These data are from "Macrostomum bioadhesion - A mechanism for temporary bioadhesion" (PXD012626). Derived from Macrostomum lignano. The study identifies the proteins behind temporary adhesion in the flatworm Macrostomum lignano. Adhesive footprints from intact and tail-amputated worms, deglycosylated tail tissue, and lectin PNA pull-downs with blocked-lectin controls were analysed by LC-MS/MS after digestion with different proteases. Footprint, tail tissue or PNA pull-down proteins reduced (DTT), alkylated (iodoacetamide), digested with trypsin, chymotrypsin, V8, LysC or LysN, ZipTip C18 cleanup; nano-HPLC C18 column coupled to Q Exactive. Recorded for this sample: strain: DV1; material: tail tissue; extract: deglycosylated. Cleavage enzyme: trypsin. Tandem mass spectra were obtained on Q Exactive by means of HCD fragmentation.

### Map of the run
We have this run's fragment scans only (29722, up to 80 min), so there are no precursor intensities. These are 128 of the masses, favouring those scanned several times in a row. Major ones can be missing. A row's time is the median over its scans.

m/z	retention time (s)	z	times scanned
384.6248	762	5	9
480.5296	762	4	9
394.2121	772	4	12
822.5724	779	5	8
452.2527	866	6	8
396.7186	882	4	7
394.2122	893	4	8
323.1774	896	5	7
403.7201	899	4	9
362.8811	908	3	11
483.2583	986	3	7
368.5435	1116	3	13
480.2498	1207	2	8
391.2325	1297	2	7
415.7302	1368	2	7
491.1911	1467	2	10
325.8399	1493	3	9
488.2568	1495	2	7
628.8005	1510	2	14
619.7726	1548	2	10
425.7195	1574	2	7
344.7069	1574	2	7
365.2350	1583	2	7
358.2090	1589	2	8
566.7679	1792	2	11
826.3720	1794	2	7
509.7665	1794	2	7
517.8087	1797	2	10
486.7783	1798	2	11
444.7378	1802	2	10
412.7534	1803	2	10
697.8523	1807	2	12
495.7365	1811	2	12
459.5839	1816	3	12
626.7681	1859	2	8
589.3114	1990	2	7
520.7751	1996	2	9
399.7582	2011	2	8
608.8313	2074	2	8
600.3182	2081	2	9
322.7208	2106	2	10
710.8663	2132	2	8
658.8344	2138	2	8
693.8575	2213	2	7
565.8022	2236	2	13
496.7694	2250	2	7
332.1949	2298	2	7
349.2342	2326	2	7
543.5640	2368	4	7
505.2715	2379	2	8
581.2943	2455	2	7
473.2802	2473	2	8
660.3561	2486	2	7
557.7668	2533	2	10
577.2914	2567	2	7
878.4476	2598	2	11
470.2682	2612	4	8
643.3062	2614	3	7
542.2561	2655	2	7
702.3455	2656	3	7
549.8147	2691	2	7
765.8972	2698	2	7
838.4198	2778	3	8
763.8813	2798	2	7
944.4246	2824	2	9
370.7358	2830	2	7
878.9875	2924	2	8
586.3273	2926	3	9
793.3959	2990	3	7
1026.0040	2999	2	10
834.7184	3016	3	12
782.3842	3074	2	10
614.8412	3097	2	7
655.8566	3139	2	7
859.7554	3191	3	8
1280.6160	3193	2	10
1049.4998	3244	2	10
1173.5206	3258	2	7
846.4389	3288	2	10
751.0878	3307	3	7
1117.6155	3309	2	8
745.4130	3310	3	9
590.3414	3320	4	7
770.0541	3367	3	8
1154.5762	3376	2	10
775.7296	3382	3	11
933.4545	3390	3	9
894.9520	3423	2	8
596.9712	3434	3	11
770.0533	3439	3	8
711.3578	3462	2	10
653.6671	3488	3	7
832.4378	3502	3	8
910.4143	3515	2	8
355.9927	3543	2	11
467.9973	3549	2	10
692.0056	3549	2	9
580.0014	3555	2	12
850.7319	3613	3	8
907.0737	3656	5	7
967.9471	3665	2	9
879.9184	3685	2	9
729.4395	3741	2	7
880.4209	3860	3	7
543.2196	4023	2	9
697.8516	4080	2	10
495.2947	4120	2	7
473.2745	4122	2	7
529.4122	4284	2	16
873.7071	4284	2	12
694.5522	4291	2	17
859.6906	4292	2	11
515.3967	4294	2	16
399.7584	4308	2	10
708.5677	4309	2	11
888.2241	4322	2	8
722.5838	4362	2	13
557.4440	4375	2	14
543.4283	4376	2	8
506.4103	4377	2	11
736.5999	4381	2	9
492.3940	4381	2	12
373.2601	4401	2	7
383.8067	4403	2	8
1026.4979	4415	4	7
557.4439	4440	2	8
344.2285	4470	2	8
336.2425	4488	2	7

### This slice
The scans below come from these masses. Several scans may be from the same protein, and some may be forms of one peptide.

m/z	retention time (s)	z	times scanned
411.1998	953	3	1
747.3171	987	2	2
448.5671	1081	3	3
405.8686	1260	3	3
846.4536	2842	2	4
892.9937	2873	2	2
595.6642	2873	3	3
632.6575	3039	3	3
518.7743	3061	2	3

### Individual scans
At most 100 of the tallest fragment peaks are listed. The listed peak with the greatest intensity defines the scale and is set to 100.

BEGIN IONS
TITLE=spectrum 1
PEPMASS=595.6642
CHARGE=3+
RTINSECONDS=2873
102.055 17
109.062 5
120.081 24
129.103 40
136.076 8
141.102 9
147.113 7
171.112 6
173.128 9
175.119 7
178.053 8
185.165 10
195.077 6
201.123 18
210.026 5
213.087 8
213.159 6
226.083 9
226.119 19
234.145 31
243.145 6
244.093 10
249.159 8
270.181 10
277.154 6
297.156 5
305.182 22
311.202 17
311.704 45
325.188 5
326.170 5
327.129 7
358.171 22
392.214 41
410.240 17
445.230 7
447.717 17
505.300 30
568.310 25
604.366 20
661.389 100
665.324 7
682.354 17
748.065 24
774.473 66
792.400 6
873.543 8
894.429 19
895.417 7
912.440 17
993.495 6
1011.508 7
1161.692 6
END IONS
Peak assignments: [(147.113, "y1"), (234.145, "y2"), (305.182, "y3"), (392.214, "y4"), (505.300, "y5"), (604.366, "y6"), (661.389, "y7"), (774.473, "y8"), (873.543, "y9"), (243.145, "b2"), (358.171, "b3"), (568.310, "b5"), (682.354, "b6"), (912.440, "b8"), (1011.508, "b9"), (129.103, "y1-H2O"), (109.062, "y2-NH3(2+)"), (226.119, "b2-NH3"), (665.324, "b6-NH3"), (894.429, "b8-H2O"), (895.417, "b8-NH3"), (447.717, "b8-H2O(2+)"), (993.495, "b9-H2O"), (171.112, "internal IG"), (173.128, "internal TV-CO"), (185.165, "internal VI-CO"), (201.123, "internal TV"), (213.087, "internal DP"), (213.159, "internal VI"), (226.083, "internal NE-H2O"), (244.093, "internal NE"), (270.181, "internal VIG"), (325.188, "internal PLN"), (326.170, "internal DPL"), (102.055, "imm E")]
Best candidate: NKDPLNETVIGVLSASK
Confidence in the match: high
Protein: Myosin heavy chain (BOX15_Mlig030327g1, A0A267EE99)

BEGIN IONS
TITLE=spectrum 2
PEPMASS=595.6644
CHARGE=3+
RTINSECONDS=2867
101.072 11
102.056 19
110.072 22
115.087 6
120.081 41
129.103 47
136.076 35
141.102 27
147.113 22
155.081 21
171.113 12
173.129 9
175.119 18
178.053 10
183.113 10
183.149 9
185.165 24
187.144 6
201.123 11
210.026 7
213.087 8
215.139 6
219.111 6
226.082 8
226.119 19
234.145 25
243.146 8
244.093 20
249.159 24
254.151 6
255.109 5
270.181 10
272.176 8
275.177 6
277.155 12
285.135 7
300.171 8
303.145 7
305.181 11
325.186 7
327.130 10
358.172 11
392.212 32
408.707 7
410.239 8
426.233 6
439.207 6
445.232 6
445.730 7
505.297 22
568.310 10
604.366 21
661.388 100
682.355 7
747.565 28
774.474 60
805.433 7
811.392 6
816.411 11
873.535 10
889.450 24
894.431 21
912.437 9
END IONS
The same precursor as scan 1 and at about the same time. Recurring here: scan 1's y2, y3, y4, y5, y6, y7, y8 and y9.
Peak assignments: [(147.113, "y1"), (234.145, "y2"), (305.181, "y3"), (392.212, "y4"), (505.297, "y5"), (604.366, "y6"), (661.388, "y7"), (774.474, "y8"), (873.535, "y9"), (243.146, "b2"), (358.172, "b3"), (568.310, "b5"), (682.355, "b6"), (811.392, "b7"), (912.437, "b8"), (129.103, "y1-H2O"), (226.119, "b2-NH3"), (219.111, "b4-H2O(2+)"), (894.431, "b8-H2O"), (270.181, "internal VIG"), (325.186, "internal PLN"), (102.056, "imm E")]
Best candidate: NKDPLNETVIGVLSASK
Confidence in the match: high
Protein: Myosin heavy chain (BOX15_Mlig030327g1, A0A267EE99)

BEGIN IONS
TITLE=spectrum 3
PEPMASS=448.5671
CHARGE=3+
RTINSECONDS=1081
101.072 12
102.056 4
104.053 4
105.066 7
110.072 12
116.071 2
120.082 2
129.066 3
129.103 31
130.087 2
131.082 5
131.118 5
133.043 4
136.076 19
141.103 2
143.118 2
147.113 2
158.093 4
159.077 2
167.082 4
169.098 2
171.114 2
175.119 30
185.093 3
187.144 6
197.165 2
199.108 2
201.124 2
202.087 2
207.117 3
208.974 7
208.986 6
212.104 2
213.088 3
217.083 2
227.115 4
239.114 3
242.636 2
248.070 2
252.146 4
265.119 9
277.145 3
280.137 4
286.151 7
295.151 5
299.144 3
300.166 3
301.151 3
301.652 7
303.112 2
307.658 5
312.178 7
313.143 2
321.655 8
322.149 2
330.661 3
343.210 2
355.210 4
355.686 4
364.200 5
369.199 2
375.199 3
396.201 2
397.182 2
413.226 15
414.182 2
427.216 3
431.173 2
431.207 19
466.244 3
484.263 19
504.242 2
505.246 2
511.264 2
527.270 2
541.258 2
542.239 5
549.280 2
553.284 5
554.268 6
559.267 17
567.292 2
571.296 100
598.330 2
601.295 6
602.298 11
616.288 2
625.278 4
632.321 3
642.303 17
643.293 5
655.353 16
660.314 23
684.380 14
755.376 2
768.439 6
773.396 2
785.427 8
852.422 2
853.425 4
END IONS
Peak assignments: [(175.119, "y1"), (312.178, "y2"), (413.226, "y3"), (207.117, "y3(2+)"), (484.263, "y4"), (242.636, "y4(2+)"), (571.296, "y5"), (286.151, "y5(2+)"), (684.380, "y6"), (785.427, "y7"), (300.166, "b4"), (431.207, "b5"), (559.267, "b6"), (280.137, "b6(2+)"), (660.314, "b7"), (330.661, "b7(2+)"), (773.396, "b8"), (158.093, "y1-NH3"), (295.151, "y2-NH3"), (396.201, "y3-NH3"), (553.284, "y5-H2O"), (554.268, "y5-NH3"), (277.145, "y5-H2O(2+)"), (169.098, "b2-NH3"), (414.182, "b5-NH3"), (541.258, "b6-H2O"), (542.239, "b6-NH3"), (642.303, "b7-H2O"), (643.293, "b7-NH3"), (321.655, "b7-H2O(2+)"), (322.149, "b7-NH3(2+)"), (632.321, "a7"), (131.082, "internal SA-CO"), (159.077, "internal SA"), (201.124, "internal IS"), (239.114, "internal TH"), (303.112, "internal GGGM"), (397.182, "internal SATH"), (101.072, "imm Q"), (104.053, "imm M"), (110.072, "imm H")]
Best candidate: KGGGMQTISATHR
Confidence in the match: high
Protein: Myosin heavy chain (BOX15_Mlig030327g1, A0A267EE99)

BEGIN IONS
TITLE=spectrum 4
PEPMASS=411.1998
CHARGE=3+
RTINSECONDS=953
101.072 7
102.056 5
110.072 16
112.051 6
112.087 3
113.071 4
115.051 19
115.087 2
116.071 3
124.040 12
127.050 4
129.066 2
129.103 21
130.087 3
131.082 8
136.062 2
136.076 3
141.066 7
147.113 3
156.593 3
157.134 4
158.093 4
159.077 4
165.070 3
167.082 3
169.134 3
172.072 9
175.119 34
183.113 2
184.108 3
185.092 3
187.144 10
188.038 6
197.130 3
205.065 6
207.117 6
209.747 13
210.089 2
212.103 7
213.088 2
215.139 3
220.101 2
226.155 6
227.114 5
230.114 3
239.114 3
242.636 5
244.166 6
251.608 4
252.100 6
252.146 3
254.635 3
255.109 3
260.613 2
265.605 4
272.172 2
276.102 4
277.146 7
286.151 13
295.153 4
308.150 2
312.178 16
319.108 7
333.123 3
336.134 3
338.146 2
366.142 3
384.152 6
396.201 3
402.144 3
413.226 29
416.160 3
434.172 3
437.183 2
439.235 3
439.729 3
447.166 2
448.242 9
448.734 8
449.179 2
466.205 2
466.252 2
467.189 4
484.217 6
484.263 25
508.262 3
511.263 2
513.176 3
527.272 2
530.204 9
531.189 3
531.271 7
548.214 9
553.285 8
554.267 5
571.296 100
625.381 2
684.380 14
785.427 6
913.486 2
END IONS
Compared with scan 3, this peptide measures about 112.10 Da lighter. The peaks in common include scan 3's y3, y3(2+), y4, y4(2+), y5, y5(2+), y6 and y7. Moved by the same mass: that scan's b5 to 319.108 (b4 here), b6 to 447.166 (b5 here), b7 to 548.214 (b6 here).
Peak assignments: [(175.119, "y1"), (312.178, "y2"), (156.593, "y2(2+)"), (413.226, "y3"), (207.117, "y3(2+)"), (484.263, "y4"), (242.636, "y4(2+)"), (571.296, "y5"), (286.151, "y5(2+)"), (684.380, "y6"), (785.427, "y7"), (913.486, "y8"), (115.051, "b2"), (172.072, "b3"), (319.108, "b4"), (447.166, "b5"), (548.214, "b6"), (158.093, "y1-NH3"), (295.153, "y2-NH3"), (396.201, "y3-NH3"), (466.252, "y4-H2O"), (553.285, "y5-H2O"), (554.267, "y5-NH3"), (277.146, "y5-H2O(2+)"), (448.242, "y8-H2O(2+)"), (448.734, "y8-NH3(2+)"), (255.109, "b4-CH4SO"), (484.217, "b6-CH4SO"), (530.204, "b6-H2O"), (531.189, "b6-NH3"), (131.082, "internal SA-CO"), (141.066, "internal SA-H2O"), (159.077, "internal SA"), (187.144, "internal TI-CO"), (197.130, "internal TI-H2O"), (205.065, "internal GM[Oxidation]"), (212.103, "internal QT-H2O"), (215.139, "internal TI"), (230.114, "internal QT"), (239.114, "internal TH"), (276.102, "internal M[Oxidation]Q"), (333.123, "internal GM[Oxidation]Q"), (434.172, "internal GM[Oxidation]QT"), (101.072, "imm Q"), (110.072, "imm H"), (112.087, "imm R-NH3")]
Best candidate: GGGM[Oxidation]QTISATHR
Confidence in the match: high
Protein: Myosin heavy chain (BOX15_Mlig030327g1, A0A267EE99)

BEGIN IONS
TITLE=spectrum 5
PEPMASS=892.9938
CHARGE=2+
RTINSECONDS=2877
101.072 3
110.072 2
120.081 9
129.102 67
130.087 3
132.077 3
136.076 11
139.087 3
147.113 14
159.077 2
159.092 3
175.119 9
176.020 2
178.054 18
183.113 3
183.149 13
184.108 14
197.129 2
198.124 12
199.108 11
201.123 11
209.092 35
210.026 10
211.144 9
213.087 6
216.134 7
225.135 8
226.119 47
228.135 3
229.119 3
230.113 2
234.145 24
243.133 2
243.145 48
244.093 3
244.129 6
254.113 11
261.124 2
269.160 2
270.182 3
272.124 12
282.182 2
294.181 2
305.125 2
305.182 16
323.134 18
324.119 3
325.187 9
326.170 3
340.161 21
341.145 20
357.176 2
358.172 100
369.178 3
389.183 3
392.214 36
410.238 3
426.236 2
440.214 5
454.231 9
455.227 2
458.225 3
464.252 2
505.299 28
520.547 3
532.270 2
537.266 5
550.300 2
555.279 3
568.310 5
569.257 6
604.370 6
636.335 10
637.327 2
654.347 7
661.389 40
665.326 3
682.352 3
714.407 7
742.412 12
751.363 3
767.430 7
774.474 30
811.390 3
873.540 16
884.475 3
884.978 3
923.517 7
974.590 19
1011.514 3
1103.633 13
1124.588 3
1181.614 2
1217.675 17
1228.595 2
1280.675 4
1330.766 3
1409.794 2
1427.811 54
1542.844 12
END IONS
The same neutral mass as scan 2, at another charge and at about the same time. Recurring here: that scan's y2, y3, y4, y5, y6, y7, y8 and y9.
Peak assignments: [(147.113, "y1"), (234.145, "y2"), (305.182, "y3"), (392.214, "y4"), (505.299, "y5"), (604.370, "y6"), (661.389, "y7"), (774.474, "y8"), (873.540, "y9"), (974.590, "y10"), (1103.633, "y11"), (1217.675, "y12"), (1330.766, "y13"), (1427.811, "y14"), (714.407, "y14(2+)"), (1542.844, "y15"), (243.145, "b2"), (358.172, "b3"), (455.227, "b4"), (568.310, "b5"), (682.352, "b6"), (811.390, "b7"), (1011.514, "b9"), (1124.588, "b10"), (1181.614, "b11"), (1280.675, "b12"), (129.102, "y1-H2O"), (130.087, "y1-NH3"), (216.134, "y2-H2O"), (1409.794, "y14-H2O"), (225.135, "b2-H2O"), (226.119, "b2-NH3"), (340.161, "b3-H2O"), (341.145, "b3-NH3"), (550.300, "b5-H2O"), (665.326, "b6-NH3"), (884.475, "parent-NH3(2+)"), (159.077, "internal SA"), (183.113, "internal TV-H2O"), (183.149, "internal PL-CO"), (201.123, "internal TV"), (211.144, "internal PL"), (213.087, "internal DP"), (228.135, "internal LN"), (244.093, "internal NE"), (244.129, "internal KD"), (270.182, "internal VIG"), (325.187, "internal PLN"), (326.170, "internal DPL"), (357.176, "internal LNE"), (440.214, "internal DPLN"), (454.231, "internal PLNE"), (458.225, "internal LNET"), (555.279, "internal PLNET"), (654.347, "internal PLNETV"), (884.978, "parent-NH3(2+) iso1")]
Best candidate: NKDPLNETVIGVLSASK
Confidence in the match: high
Protein: Myosin heavy chain (BOX15_Mlig030327g1, A0A267EE99)

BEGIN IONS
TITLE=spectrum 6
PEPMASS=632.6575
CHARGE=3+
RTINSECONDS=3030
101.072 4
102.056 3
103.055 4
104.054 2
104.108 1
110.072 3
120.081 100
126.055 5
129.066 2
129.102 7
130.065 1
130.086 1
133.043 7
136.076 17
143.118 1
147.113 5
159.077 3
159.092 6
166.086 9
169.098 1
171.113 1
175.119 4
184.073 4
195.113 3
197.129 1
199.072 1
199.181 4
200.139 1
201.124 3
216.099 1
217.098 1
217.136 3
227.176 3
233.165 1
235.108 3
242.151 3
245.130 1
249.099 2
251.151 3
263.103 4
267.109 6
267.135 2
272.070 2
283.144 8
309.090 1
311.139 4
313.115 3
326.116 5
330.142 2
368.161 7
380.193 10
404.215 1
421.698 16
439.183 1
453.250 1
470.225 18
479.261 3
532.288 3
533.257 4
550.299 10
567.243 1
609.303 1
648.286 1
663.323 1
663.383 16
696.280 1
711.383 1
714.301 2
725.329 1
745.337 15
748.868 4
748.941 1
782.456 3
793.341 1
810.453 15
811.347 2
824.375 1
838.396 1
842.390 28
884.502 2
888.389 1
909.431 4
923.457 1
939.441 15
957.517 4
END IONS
Peak assignments: [(147.113, "y1"), (404.215, "y4"), (533.257, "y5"), (267.135, "y5(2+)"), (648.286, "y6"), (745.337, "y7"), (842.390, "y8"), (421.698, "y8(2+)"), (939.441, "y9"), (470.225, "y9(2+)"), (267.109, "b2"), (380.193, "b3"), (479.261, "b4"), (550.299, "b5"), (663.383, "b6"), (810.453, "b7"), (957.517, "b8"), (129.102, "y1-H2O"), (130.086, "y1-NH3"), (824.375, "y8-H2O"), (249.099, "b2-H2O"), (532.288, "b5-H2O"), (102.056, "a1"), (782.456, "a7"), (101.072, "internal GA-CO"), (129.066, "internal GA"), (143.118, "internal VA-CO"), (171.113, "internal VA"), (195.113, "internal PP"), (217.136, "internal FP-CO"), (245.130, "internal FP"), (251.151, "internal HL"), (439.183, "internal PPDE"), (567.243, "internal PPDEGA"), (110.072, "imm H"), (120.081, "imm F")]
Best candidate: EHLVALFFPPPDEGAEK
Confidence in the match: high
Protein: Myosin heavy chain (BOX15_Mlig030327g1, A0A267EE99)

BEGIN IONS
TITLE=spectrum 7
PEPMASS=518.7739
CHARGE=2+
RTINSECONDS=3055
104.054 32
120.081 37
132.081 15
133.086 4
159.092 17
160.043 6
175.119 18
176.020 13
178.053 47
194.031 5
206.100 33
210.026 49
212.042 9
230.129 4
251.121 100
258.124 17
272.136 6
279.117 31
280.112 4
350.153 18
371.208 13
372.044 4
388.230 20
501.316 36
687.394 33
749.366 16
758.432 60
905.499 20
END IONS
Peak assignments: [(175.119, "y1"), (388.230, "y3"), (501.316, "y4"), (687.394, "y5"), (758.432, "y6"), (905.499, "y7"), (279.117, "b2"), (350.153, "b3"), (272.136, "y2-NH3"), (371.208, "y3-NH3"), (251.121, "a2"), (230.129, "internal AW-CO"), (258.124, "internal AW"), (104.054, "imm M"), (120.081, "imm F"), (159.092, "imm W")]
Best candidate: MFAWLVNR
Confidence in the match: high
Protein: Myosin heavy chain (BOX15_Mlig030327g1, A0A267EE99)

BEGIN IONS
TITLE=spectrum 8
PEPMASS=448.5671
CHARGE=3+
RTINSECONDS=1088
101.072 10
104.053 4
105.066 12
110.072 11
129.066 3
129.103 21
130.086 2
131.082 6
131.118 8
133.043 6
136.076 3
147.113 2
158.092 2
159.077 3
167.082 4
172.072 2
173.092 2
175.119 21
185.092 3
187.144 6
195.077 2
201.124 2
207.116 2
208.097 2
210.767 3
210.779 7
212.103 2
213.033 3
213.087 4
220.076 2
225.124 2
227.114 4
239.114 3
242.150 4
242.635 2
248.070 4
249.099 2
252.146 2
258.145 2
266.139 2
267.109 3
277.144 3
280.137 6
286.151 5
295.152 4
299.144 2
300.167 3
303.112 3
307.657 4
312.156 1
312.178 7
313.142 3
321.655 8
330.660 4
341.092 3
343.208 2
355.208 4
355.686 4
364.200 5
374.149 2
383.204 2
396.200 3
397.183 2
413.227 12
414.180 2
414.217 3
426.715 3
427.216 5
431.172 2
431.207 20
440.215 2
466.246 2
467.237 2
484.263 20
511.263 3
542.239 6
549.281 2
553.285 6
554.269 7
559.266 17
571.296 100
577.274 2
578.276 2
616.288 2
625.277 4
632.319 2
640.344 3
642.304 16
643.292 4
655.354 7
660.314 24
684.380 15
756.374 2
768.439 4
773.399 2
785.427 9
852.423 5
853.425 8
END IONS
The same precursor as scan 3 and at about the same time. Shared peaks include scan 3's y3, y3(2+), y4, y4(2+), y5, y5(2+), y6 and y7.
Peak assignments: [(175.119, "y1"), (312.178, "y2"), (413.227, "y3"), (207.116, "y3(2+)"), (484.263, "y4"), (242.635, "y4(2+)"), (571.296, "y5"), (286.151, "y5(2+)"), (684.380, "y6"), (785.427, "y7"), (300.167, "b4"), (431.207, "b5"), (559.266, "b6"), (280.137, "b6(2+)"), (660.314, "b7"), (330.660, "b7(2+)"), (773.399, "b8"), (158.092, "y1-NH3"), (295.152, "y2-NH3"), (396.200, "y3-NH3"), (467.237, "y4-NH3"), (553.285, "y5-H2O"), (554.269, "y5-NH3"), (277.144, "y5-H2O(2+)"), (414.180, "b5-NH3"), (542.239, "b6-NH3"), (642.304, "b7-H2O"), (643.292, "b7-NH3"), (321.655, "b7-H2O(2+)"), (756.374, "b8-NH3"), (632.319, "a7"), (131.082, "internal SA-CO"), (159.077, "internal SA"), (172.072, "internal GGG"), (173.092, "internal AT"), (201.124, "internal IS"), (239.114, "internal TH"), (303.112, "internal GGGM"), (374.149, "internal GGMQ"), (397.183, "internal SATH"), (101.072, "imm Q"), (104.053, "imm M"), (110.072, "imm H")]
Best candidate: KGGGMQTISATHR
Confidence in the match: high
Protein: Myosin heavy chain (BOX15_Mlig030327g1, A0A267EE99)

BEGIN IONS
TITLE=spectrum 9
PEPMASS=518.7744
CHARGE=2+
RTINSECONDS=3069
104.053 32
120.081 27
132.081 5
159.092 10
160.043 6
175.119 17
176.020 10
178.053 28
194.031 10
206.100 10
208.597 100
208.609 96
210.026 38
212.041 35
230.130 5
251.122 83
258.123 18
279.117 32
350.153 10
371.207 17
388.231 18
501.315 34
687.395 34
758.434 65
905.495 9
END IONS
The same precursor as scan 7 and at about the same time. Recurring here: scan 7's b2, b3, y1, y3, y4, y5, y6 and y7.
Peak assignments: [(175.119, "y1"), (388.231, "y3"), (501.315, "y4"), (687.395, "y5"), (758.434, "y6"), (905.495, "y7"), (279.117, "b2"), (350.153, "b3"), (371.207, "y3-NH3"), (251.122, "a2"), (230.130, "internal AW-CO"), (258.123, "internal AW"), (104.053, "imm M"), (120.081, "imm F"), (159.092, "imm W")]
Best candidate: MFAWLVNR
Confidence in the match: high
Protein: Myosin heavy chain (BOX15_Mlig030327g1, A0A267EE99)

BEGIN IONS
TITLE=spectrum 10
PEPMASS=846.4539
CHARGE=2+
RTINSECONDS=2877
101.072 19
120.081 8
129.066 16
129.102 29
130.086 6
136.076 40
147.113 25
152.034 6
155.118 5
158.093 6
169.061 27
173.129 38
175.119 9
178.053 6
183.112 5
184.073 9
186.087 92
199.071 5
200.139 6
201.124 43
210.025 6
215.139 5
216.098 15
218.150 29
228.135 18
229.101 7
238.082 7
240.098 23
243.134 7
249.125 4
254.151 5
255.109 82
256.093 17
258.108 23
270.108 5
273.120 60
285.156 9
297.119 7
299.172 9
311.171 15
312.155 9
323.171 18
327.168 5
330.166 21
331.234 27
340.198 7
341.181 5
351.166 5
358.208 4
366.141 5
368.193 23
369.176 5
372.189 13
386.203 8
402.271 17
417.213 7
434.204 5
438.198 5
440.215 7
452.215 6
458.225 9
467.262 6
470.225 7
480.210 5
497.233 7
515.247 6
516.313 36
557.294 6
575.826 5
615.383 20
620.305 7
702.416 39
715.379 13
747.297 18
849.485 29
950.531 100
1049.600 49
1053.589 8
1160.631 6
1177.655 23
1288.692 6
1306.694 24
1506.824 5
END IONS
Peak assignments: [(147.113, "y1"), (218.150, "y2"), (331.234, "y3"), (402.271, "y4"), (516.313, "y5"), (615.383, "y6"), (702.416, "y7"), (849.485, "y8"), (950.531, "y9"), (1049.600, "y10"), (1177.655, "y11"), (1306.694, "y12"), (1506.824, "y14"), (186.087, "b2"), (273.120, "b3"), (386.203, "b4"), (515.247, "b5"), (129.102, "y1-H2O"), (130.086, "y1-NH3"), (200.139, "y2-H2O"), (201.124, "y2-NH3"), (1160.631, "y11-NH3"), (1288.692, "y12-H2O"), (169.061, "b2-NH3"), (255.109, "b3-H2O"), (256.093, "b3-NH3"), (368.193, "b4-H2O"), (369.176, "b4-NH3"), (497.233, "b5-H2O"), (158.093, "a2"), (358.208, "a4"), (215.139, "internal LE-CO"), (216.098, "internal QS"), (228.135, "internal QV"), (240.098, "internal EQ-H2O"), (243.134, "internal LE"), (249.125, "internal TF"), (258.108, "internal EQ"), (285.156, "internal VNA"), (299.172, "internal NAL"), (312.155, "internal SLE-H2O"), (330.166, "internal SLE"), (372.189, "internal SVNA"), (458.225, "internal QSLE"), (101.072, "imm Q"), (120.081, "imm F")]
Best candidate: GQSLEQVTFSVNALAK
Confidence in the match: high
Protein: Myosin heavy chain (BOX15_Mlig030327g1, A0A267EE99)

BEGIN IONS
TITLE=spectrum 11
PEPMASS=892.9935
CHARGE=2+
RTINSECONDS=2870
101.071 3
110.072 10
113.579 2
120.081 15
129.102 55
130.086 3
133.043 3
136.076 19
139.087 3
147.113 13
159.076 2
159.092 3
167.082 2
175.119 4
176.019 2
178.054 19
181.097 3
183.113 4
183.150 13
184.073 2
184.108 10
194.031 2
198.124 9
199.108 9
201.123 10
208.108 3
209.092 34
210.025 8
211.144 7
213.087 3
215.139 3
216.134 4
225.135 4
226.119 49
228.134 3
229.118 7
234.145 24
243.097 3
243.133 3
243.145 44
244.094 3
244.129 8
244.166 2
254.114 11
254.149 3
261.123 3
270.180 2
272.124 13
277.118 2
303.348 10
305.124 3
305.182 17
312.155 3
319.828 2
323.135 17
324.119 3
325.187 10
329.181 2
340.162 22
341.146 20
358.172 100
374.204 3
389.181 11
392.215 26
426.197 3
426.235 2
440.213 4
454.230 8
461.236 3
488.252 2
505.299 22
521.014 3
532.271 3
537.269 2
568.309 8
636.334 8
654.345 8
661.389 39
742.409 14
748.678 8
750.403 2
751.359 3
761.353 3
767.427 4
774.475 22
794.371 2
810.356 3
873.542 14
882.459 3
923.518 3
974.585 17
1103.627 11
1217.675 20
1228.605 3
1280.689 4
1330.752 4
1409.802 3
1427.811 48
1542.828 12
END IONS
Same precursor as scan 5 and at about the same time. The peaks in common include that scan's y8, y9, y10, y11, y12, y13, y14 and y15.
Peak assignments: [(147.113, "y1"), (234.145, "y2"), (305.182, "y3"), (392.215, "y4"), (505.299, "y5"), (661.389, "y7"), (774.475, "y8"), (873.542, "y9"), (974.585, "y10"), (1103.627, "y11"), (1217.675, "y12"), (1330.752, "y13"), (1427.811, "y14"), (1542.828, "y15"), (243.145, "b2"), (358.172, "b3"), (568.309, "b5"), (1280.689, "b12"), (129.102, "y1-H2O"), (130.086, "y1-NH3"), (216.134, "y2-H2O"), (374.204, "y4-H2O"), (1409.802, "y14-H2O"), (225.135, "b2-H2O"), (226.119, "b2-NH3"), (340.162, "b3-H2O"), (341.146, "b3-NH3"), (794.371, "b7-NH3"), (159.076, "internal SA"), (183.113, "internal TV-H2O"), (183.150, "internal PL-CO"), (201.123, "internal TV"), (211.144, "internal PL"), (213.087, "internal DP"), (228.134, "internal LN"), (244.094, "internal NE"), (244.129, "internal KD"), (270.180, "internal VIG"), (325.187, "internal PLN"), (440.213, "internal DPLN"), (454.230, "internal PLNE"), (654.345, "internal PLNETV")]
Best candidate: NKDPLNETVIGVLSASK
Confidence in the match: high
Protein: Myosin heavy chain (BOX15_Mlig030327g1, A0A267EE99)

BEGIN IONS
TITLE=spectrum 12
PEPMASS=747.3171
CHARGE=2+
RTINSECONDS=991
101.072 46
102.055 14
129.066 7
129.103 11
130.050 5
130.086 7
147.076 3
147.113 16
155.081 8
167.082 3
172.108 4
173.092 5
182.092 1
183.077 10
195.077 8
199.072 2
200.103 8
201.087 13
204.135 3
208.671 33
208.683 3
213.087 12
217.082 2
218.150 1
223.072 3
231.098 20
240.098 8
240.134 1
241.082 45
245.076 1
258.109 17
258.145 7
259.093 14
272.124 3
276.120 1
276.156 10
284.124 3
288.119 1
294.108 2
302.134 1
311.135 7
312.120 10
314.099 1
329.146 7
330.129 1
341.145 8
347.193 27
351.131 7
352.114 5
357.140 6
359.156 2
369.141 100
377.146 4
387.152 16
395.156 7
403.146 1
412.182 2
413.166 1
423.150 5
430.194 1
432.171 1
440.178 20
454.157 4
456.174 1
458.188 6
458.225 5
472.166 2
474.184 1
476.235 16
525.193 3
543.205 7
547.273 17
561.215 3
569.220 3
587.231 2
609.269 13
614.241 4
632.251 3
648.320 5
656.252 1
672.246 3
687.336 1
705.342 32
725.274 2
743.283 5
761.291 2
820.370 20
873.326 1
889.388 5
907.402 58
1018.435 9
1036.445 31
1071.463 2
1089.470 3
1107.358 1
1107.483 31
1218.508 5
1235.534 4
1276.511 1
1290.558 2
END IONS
Peak assignments: [(147.113, "y1"), (276.156, "y2"), (347.193, "y3"), (476.235, "y4"), (547.273, "y5"), (648.320, "y6"), (705.342, "y7"), (820.370, "y8"), (907.402, "y9"), (1036.445, "y10"), (1107.483, "y11"), (1235.534, "y12"), (259.093, "b2"), (387.152, "b3"), (458.188, "b4"), (587.231, "b5"), (129.103, "y1-H2O"), (130.086, "y1-NH3"), (258.145, "y2-H2O"), (458.225, "y4-H2O"), (687.336, "y7-H2O"), (889.388, "y9-H2O"), (1018.435, "y10-H2O"), (1089.470, "y11-H2O"), (1218.508, "y12-NH3"), (609.269, "y12-H2O(2+)"), (241.082, "b2-H2O"), (369.141, "b3-H2O"), (440.178, "b4-H2O"), (569.220, "b5-H2O"), (656.252, "b6-H2O"), (102.055, "a1"), (231.098, "a2"), (359.156, "a3"), (430.194, "a4"), (155.081, "internal TA-H2O"), (172.108, "internal QA-CO"), (173.092, "internal TA"), (183.077, "internal AE-H2O"), (199.072, "internal ES-H2O"), (200.103, "internal QA"), (201.087, "internal AE"), (217.082, "internal ES"), (240.098, "internal EQ-H2O"), (258.109, "internal EQ"), (272.124, "internal AEA"), (284.124, "internal TAE-H2O"), (288.119, "internal AES"), (302.134, "internal TAE"), (311.135, "internal EQA-H2O"), (312.120, "internal EAE-H2O"), (329.146, "internal EQA"), (330.129, "internal EAE"), (403.146, "internal AESD"), (101.072, "imm Q")]
Best candidate: EEQAESDGTAEAEK
Confidence in the match: high
Protein: Myosin heavy chain (BOX15_Mlig030327g1, A0A267EE99)

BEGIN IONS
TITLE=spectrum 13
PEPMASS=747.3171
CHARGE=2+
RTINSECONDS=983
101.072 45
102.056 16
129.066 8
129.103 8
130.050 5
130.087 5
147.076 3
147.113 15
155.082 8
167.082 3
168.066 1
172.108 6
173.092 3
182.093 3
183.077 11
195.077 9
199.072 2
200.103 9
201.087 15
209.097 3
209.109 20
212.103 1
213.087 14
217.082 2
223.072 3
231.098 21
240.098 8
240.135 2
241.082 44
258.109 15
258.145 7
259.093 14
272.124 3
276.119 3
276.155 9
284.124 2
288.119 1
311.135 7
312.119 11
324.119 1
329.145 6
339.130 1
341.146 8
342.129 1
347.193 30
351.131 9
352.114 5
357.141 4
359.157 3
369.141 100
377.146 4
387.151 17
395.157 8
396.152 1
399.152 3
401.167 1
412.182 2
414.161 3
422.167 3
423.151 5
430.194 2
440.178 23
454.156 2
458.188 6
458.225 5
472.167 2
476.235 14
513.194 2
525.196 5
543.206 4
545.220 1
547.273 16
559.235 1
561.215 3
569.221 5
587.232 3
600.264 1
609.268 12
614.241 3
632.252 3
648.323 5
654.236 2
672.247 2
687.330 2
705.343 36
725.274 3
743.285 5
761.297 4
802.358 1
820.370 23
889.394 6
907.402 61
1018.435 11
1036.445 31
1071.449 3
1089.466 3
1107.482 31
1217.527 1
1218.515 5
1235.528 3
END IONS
Same precursor as scan 12 and at about the same time. The peaks in common include that scan's y4, y5, y6, y7, y8, y9, y10 and y11.
Peak assignments: [(147.113, "y1"), (276.155, "y2"), (347.193, "y3"), (476.235, "y4"), (547.273, "y5"), (648.323, "y6"), (705.343, "y7"), (820.370, "y8"), (907.402, "y9"), (1036.445, "y10"), (1107.482, "y11"), (259.093, "b2"), (387.151, "b3"), (458.188, "b4"), (587.232, "b5"), (129.103, "y1-H2O"), (130.087, "y1-NH3"), (258.145, "y2-H2O"), (458.225, "y4-H2O"), (687.330, "y7-H2O"), (802.358, "y8-H2O"), (889.394, "y9-H2O"), (1018.435, "y10-H2O"), (1089.466, "y11-H2O"), (1217.527, "y12-H2O"), (1218.515, "y12-NH3"), (609.268, "y12-H2O(2+)"), (241.082, "b2-H2O"), (369.141, "b3-H2O"), (440.178, "b4-H2O"), (569.221, "b5-H2O"), (102.056, "a1"), (231.098, "a2"), (359.157, "a3"), (430.194, "a4"), (559.235, "a5"), (155.082, "internal TA-H2O"), (172.108, "internal QA-CO"), (173.092, "internal TA"), (183.077, "internal AE-H2O"), (199.072, "internal ES-H2O"), (200.103, "internal QA"), (201.087, "internal AE"), (217.082, "internal ES"), (240.098, "internal EQ-H2O"), (258.109, "internal EQ"), (272.124, "internal AEA"), (288.119, "internal AES"), (311.135, "internal EQA-H2O"), (329.145, "internal EQA"), (401.167, "internal AEAE"), (101.072, "imm Q")]
Best candidate: EEQAESDGTAEAEK
Confidence in the match: high
Protein: Myosin heavy chain (BOX15_Mlig030327g1, A0A267EE99)

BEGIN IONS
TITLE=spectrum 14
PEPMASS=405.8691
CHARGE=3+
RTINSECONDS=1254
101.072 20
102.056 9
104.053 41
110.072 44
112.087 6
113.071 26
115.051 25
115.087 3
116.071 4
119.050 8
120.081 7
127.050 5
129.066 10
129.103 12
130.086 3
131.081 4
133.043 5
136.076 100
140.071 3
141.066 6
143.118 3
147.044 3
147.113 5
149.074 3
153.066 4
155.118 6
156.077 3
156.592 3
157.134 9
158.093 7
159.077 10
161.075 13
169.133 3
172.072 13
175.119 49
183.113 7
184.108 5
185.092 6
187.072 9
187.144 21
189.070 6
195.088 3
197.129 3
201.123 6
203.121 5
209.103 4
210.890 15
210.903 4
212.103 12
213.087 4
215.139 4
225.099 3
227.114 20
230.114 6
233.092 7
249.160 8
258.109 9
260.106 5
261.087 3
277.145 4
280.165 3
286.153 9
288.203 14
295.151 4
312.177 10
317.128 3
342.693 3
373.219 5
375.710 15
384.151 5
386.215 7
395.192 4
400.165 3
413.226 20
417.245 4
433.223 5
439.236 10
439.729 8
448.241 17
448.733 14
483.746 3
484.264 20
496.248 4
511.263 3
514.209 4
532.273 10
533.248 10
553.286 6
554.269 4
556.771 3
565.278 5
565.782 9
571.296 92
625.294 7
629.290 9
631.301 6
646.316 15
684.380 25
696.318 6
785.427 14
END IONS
Compared with scan 4, the neutral mass is about 15.99 Da lighter. Recurring here: that scan's y2, y2(2+), y3, y4, y5, y5(2+), y6 and y7.
Peak assignments: [(175.119, "y1"), (312.177, "y2"), (156.592, "y2(2+)"), (413.226, "y3"), (484.264, "y4"), (571.296, "y5"), (286.153, "y5(2+)"), (684.380, "y6"), (342.693, "y6(2+)"), (785.427, "y7"), (115.051, "b2"), (172.072, "b3"), (158.093, "y1-NH3"), (295.151, "y2-NH3"), (553.286, "y5-H2O"), (554.269, "y5-NH3"), (277.145, "y5-H2O(2+)"), (448.241, "y8-H2O(2+)"), (448.733, "y8-NH3(2+)"), (514.209, "b6-H2O"), (317.128, "internal GMQ"), (101.072, "imm Q"), (104.053, "imm M"), (110.072, "imm H"), (112.087, "imm R-NH3")]
Best candidate: GGGMQTISATHR
Confidence in the match: high
Protein: Myosin heavy chain (BOX15_Mlig030327g1, A0A267EE99)

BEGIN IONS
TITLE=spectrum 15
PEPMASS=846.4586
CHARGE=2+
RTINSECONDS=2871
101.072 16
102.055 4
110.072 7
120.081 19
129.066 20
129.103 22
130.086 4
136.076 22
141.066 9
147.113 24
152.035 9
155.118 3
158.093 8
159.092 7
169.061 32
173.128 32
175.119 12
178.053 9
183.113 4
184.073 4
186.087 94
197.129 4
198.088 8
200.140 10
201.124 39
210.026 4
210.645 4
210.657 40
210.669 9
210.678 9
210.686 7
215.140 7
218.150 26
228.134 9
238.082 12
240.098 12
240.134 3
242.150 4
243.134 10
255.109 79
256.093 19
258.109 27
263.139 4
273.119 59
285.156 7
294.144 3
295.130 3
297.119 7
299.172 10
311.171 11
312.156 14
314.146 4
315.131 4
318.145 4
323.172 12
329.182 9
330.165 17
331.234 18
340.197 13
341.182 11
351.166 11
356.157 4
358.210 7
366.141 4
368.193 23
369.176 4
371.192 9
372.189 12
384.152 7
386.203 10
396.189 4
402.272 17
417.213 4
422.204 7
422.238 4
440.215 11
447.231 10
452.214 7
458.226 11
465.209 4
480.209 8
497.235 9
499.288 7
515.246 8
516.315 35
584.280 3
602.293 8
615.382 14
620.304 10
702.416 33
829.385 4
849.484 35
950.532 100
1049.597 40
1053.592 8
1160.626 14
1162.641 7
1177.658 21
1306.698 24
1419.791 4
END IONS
The same precursor as scan 10 and at about the same time. Recurring here: scan 10's y5, y6, y7, y8, y9, y10, y11 and y12.
Peak assignments: [(147.113, "y1"), (218.150, "y2"), (331.234, "y3"), (402.272, "y4"), (516.315, "y5"), (615.382, "y6"), (702.416, "y7"), (849.484, "y8"), (950.532, "y9"), (1049.597, "y10"), (1177.658, "y11"), (1306.698, "y12"), (1419.791, "y13"), (186.087, "b2"), (273.119, "b3"), (386.203, "b4"), (515.246, "b5"), (129.103, "y1-H2O"), (130.086, "y1-NH3"), (200.140, "y2-H2O"), (201.124, "y2-NH3"), (499.288, "y5-NH3"), (1160.626, "y11-NH3"), (169.061, "b2-NH3"), (255.109, "b3-H2O"), (256.093, "b3-NH3"), (368.193, "b4-H2O"), (369.176, "b4-NH3"), (497.235, "b5-H2O"), (158.093, "a2"), (358.210, "a4"), (215.140, "internal LE-CO"), (228.134, "internal QV"), (240.098, "internal EQ-H2O"), (243.134, "internal LE"), (258.109, "internal EQ"), (285.156, "internal VNA"), (299.172, "internal NAL"), (311.171, "internal QSL-H2O"), (312.156, "internal SLE-H2O"), (329.182, "internal QSL"), (330.165, "internal SLE"), (371.192, "internal LEQ"), (372.189, "internal SVNA"), (458.226, "internal QSLE"), (101.072, "imm Q"), (102.055, "imm E"), (120.081, "imm F")]
Best candidate: GQSLEQVTFSVNALAK
Confidence in the match: fairly high
Protein: Myosin heavy chain (BOX15_Mlig030327g1, A0A267EE99)

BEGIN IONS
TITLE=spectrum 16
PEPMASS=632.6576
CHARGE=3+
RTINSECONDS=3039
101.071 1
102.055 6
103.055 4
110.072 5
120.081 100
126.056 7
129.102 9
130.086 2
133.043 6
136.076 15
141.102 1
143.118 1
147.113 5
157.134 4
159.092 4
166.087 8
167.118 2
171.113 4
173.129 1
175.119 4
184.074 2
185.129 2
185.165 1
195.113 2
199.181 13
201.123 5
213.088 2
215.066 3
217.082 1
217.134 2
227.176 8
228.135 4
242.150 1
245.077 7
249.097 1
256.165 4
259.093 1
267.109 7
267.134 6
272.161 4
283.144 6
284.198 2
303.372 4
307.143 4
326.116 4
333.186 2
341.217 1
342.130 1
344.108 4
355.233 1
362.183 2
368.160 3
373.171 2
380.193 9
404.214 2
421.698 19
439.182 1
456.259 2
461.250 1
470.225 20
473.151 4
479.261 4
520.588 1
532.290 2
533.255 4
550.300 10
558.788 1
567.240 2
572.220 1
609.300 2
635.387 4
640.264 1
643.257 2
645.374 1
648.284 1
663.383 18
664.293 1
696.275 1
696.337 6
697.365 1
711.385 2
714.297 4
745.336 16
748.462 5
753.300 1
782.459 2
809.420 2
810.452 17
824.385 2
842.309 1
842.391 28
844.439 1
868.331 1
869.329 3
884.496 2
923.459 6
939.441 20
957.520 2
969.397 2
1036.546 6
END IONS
Same precursor as scan 6 and at about the same time. Shared peaks include scan 6's y5, y5(2+), y6, y7, y8, y8(2+), y9 and y9(2+).
Peak assignments: [(147.113, "y1"), (404.214, "y4"), (533.255, "y5"), (267.134, "y5(2+)"), (648.284, "y6"), (745.336, "y7"), (373.171, "y7(2+)"), (842.391, "y8"), (421.698, "y8(2+)"), (939.441, "y9"), (470.225, "y9(2+)"), (267.109, "b2"), (380.193, "b3"), (479.261, "b4"), (550.300, "b5"), (663.383, "b6"), (810.452, "b7"), (957.520, "b8"), (129.102, "y1-H2O"), (130.086, "y1-NH3"), (824.385, "y8-H2O"), (249.097, "b2-H2O"), (362.183, "b3-H2O"), (461.250, "b4-H2O"), (532.290, "b5-H2O"), (645.374, "b6-H2O"), (102.055, "a1"), (635.387, "a6"), (782.459, "a7"), (143.118, "internal VA-CO"), (157.134, "internal AL-CO"), (167.118, "internal PP-CO"), (171.113, "internal VA"), (185.129, "internal AL"), (195.113, "internal PP"), (213.088, "internal PD"), (217.082, "internal DE-CO"), (245.077, "internal DE"), (284.198, "internal LVA"), (342.130, "internal PDE"), (439.182, "internal PPDE"), (567.240, "internal PPDEGA"), (110.072, "imm H"), (120.081, "imm F")]
Best candidate: EHLVALFFPPPDEGAEK
Confidence in the match: high
Protein: Myosin heavy chain (BOX15_Mlig030327g1, A0A267EE99)

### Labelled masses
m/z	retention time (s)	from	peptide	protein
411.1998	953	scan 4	GGGM[Oxidation]QTISATHR	Myosin heavy chain (A0A267EE99)
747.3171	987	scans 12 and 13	EEQAESDGTAEAEK	Myosin heavy chain (A0A267EE99)
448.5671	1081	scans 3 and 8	KGGGMQTISATHR	Myosin heavy chain (A0A267EE99)
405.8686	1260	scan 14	GGGMQTISATHR	Myosin heavy chain (A0A267EE99)
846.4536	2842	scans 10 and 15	GQSLEQVTFSVNALAK	Myosin heavy chain (A0A267EE99)
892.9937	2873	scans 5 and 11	NKDPLNETVIGVLSASK	Myosin heavy chain (A0A267EE99)
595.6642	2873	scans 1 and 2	NKDPLNETVIGVLSASK	Myosin heavy chain (A0A267EE99)
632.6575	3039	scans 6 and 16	EHLVALFFPPPDEGAEK	Myosin heavy chain (A0A267EE99)
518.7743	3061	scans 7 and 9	MFAWLVNR	Myosin heavy chain (A0A267EE99)

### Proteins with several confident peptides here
- Scans 1, 2, 3, 4, 5, 6, 7, 8, 9, 10, 11, 12, 13, 14, 15 and 16: 7 peptides of Myosin heavy chain (BOX15_Mlig030327g1, A0A267EE99). These scans cover residues 371-384, 415-430, 436-443, 599-632 and 638-650 of its 1943 residues.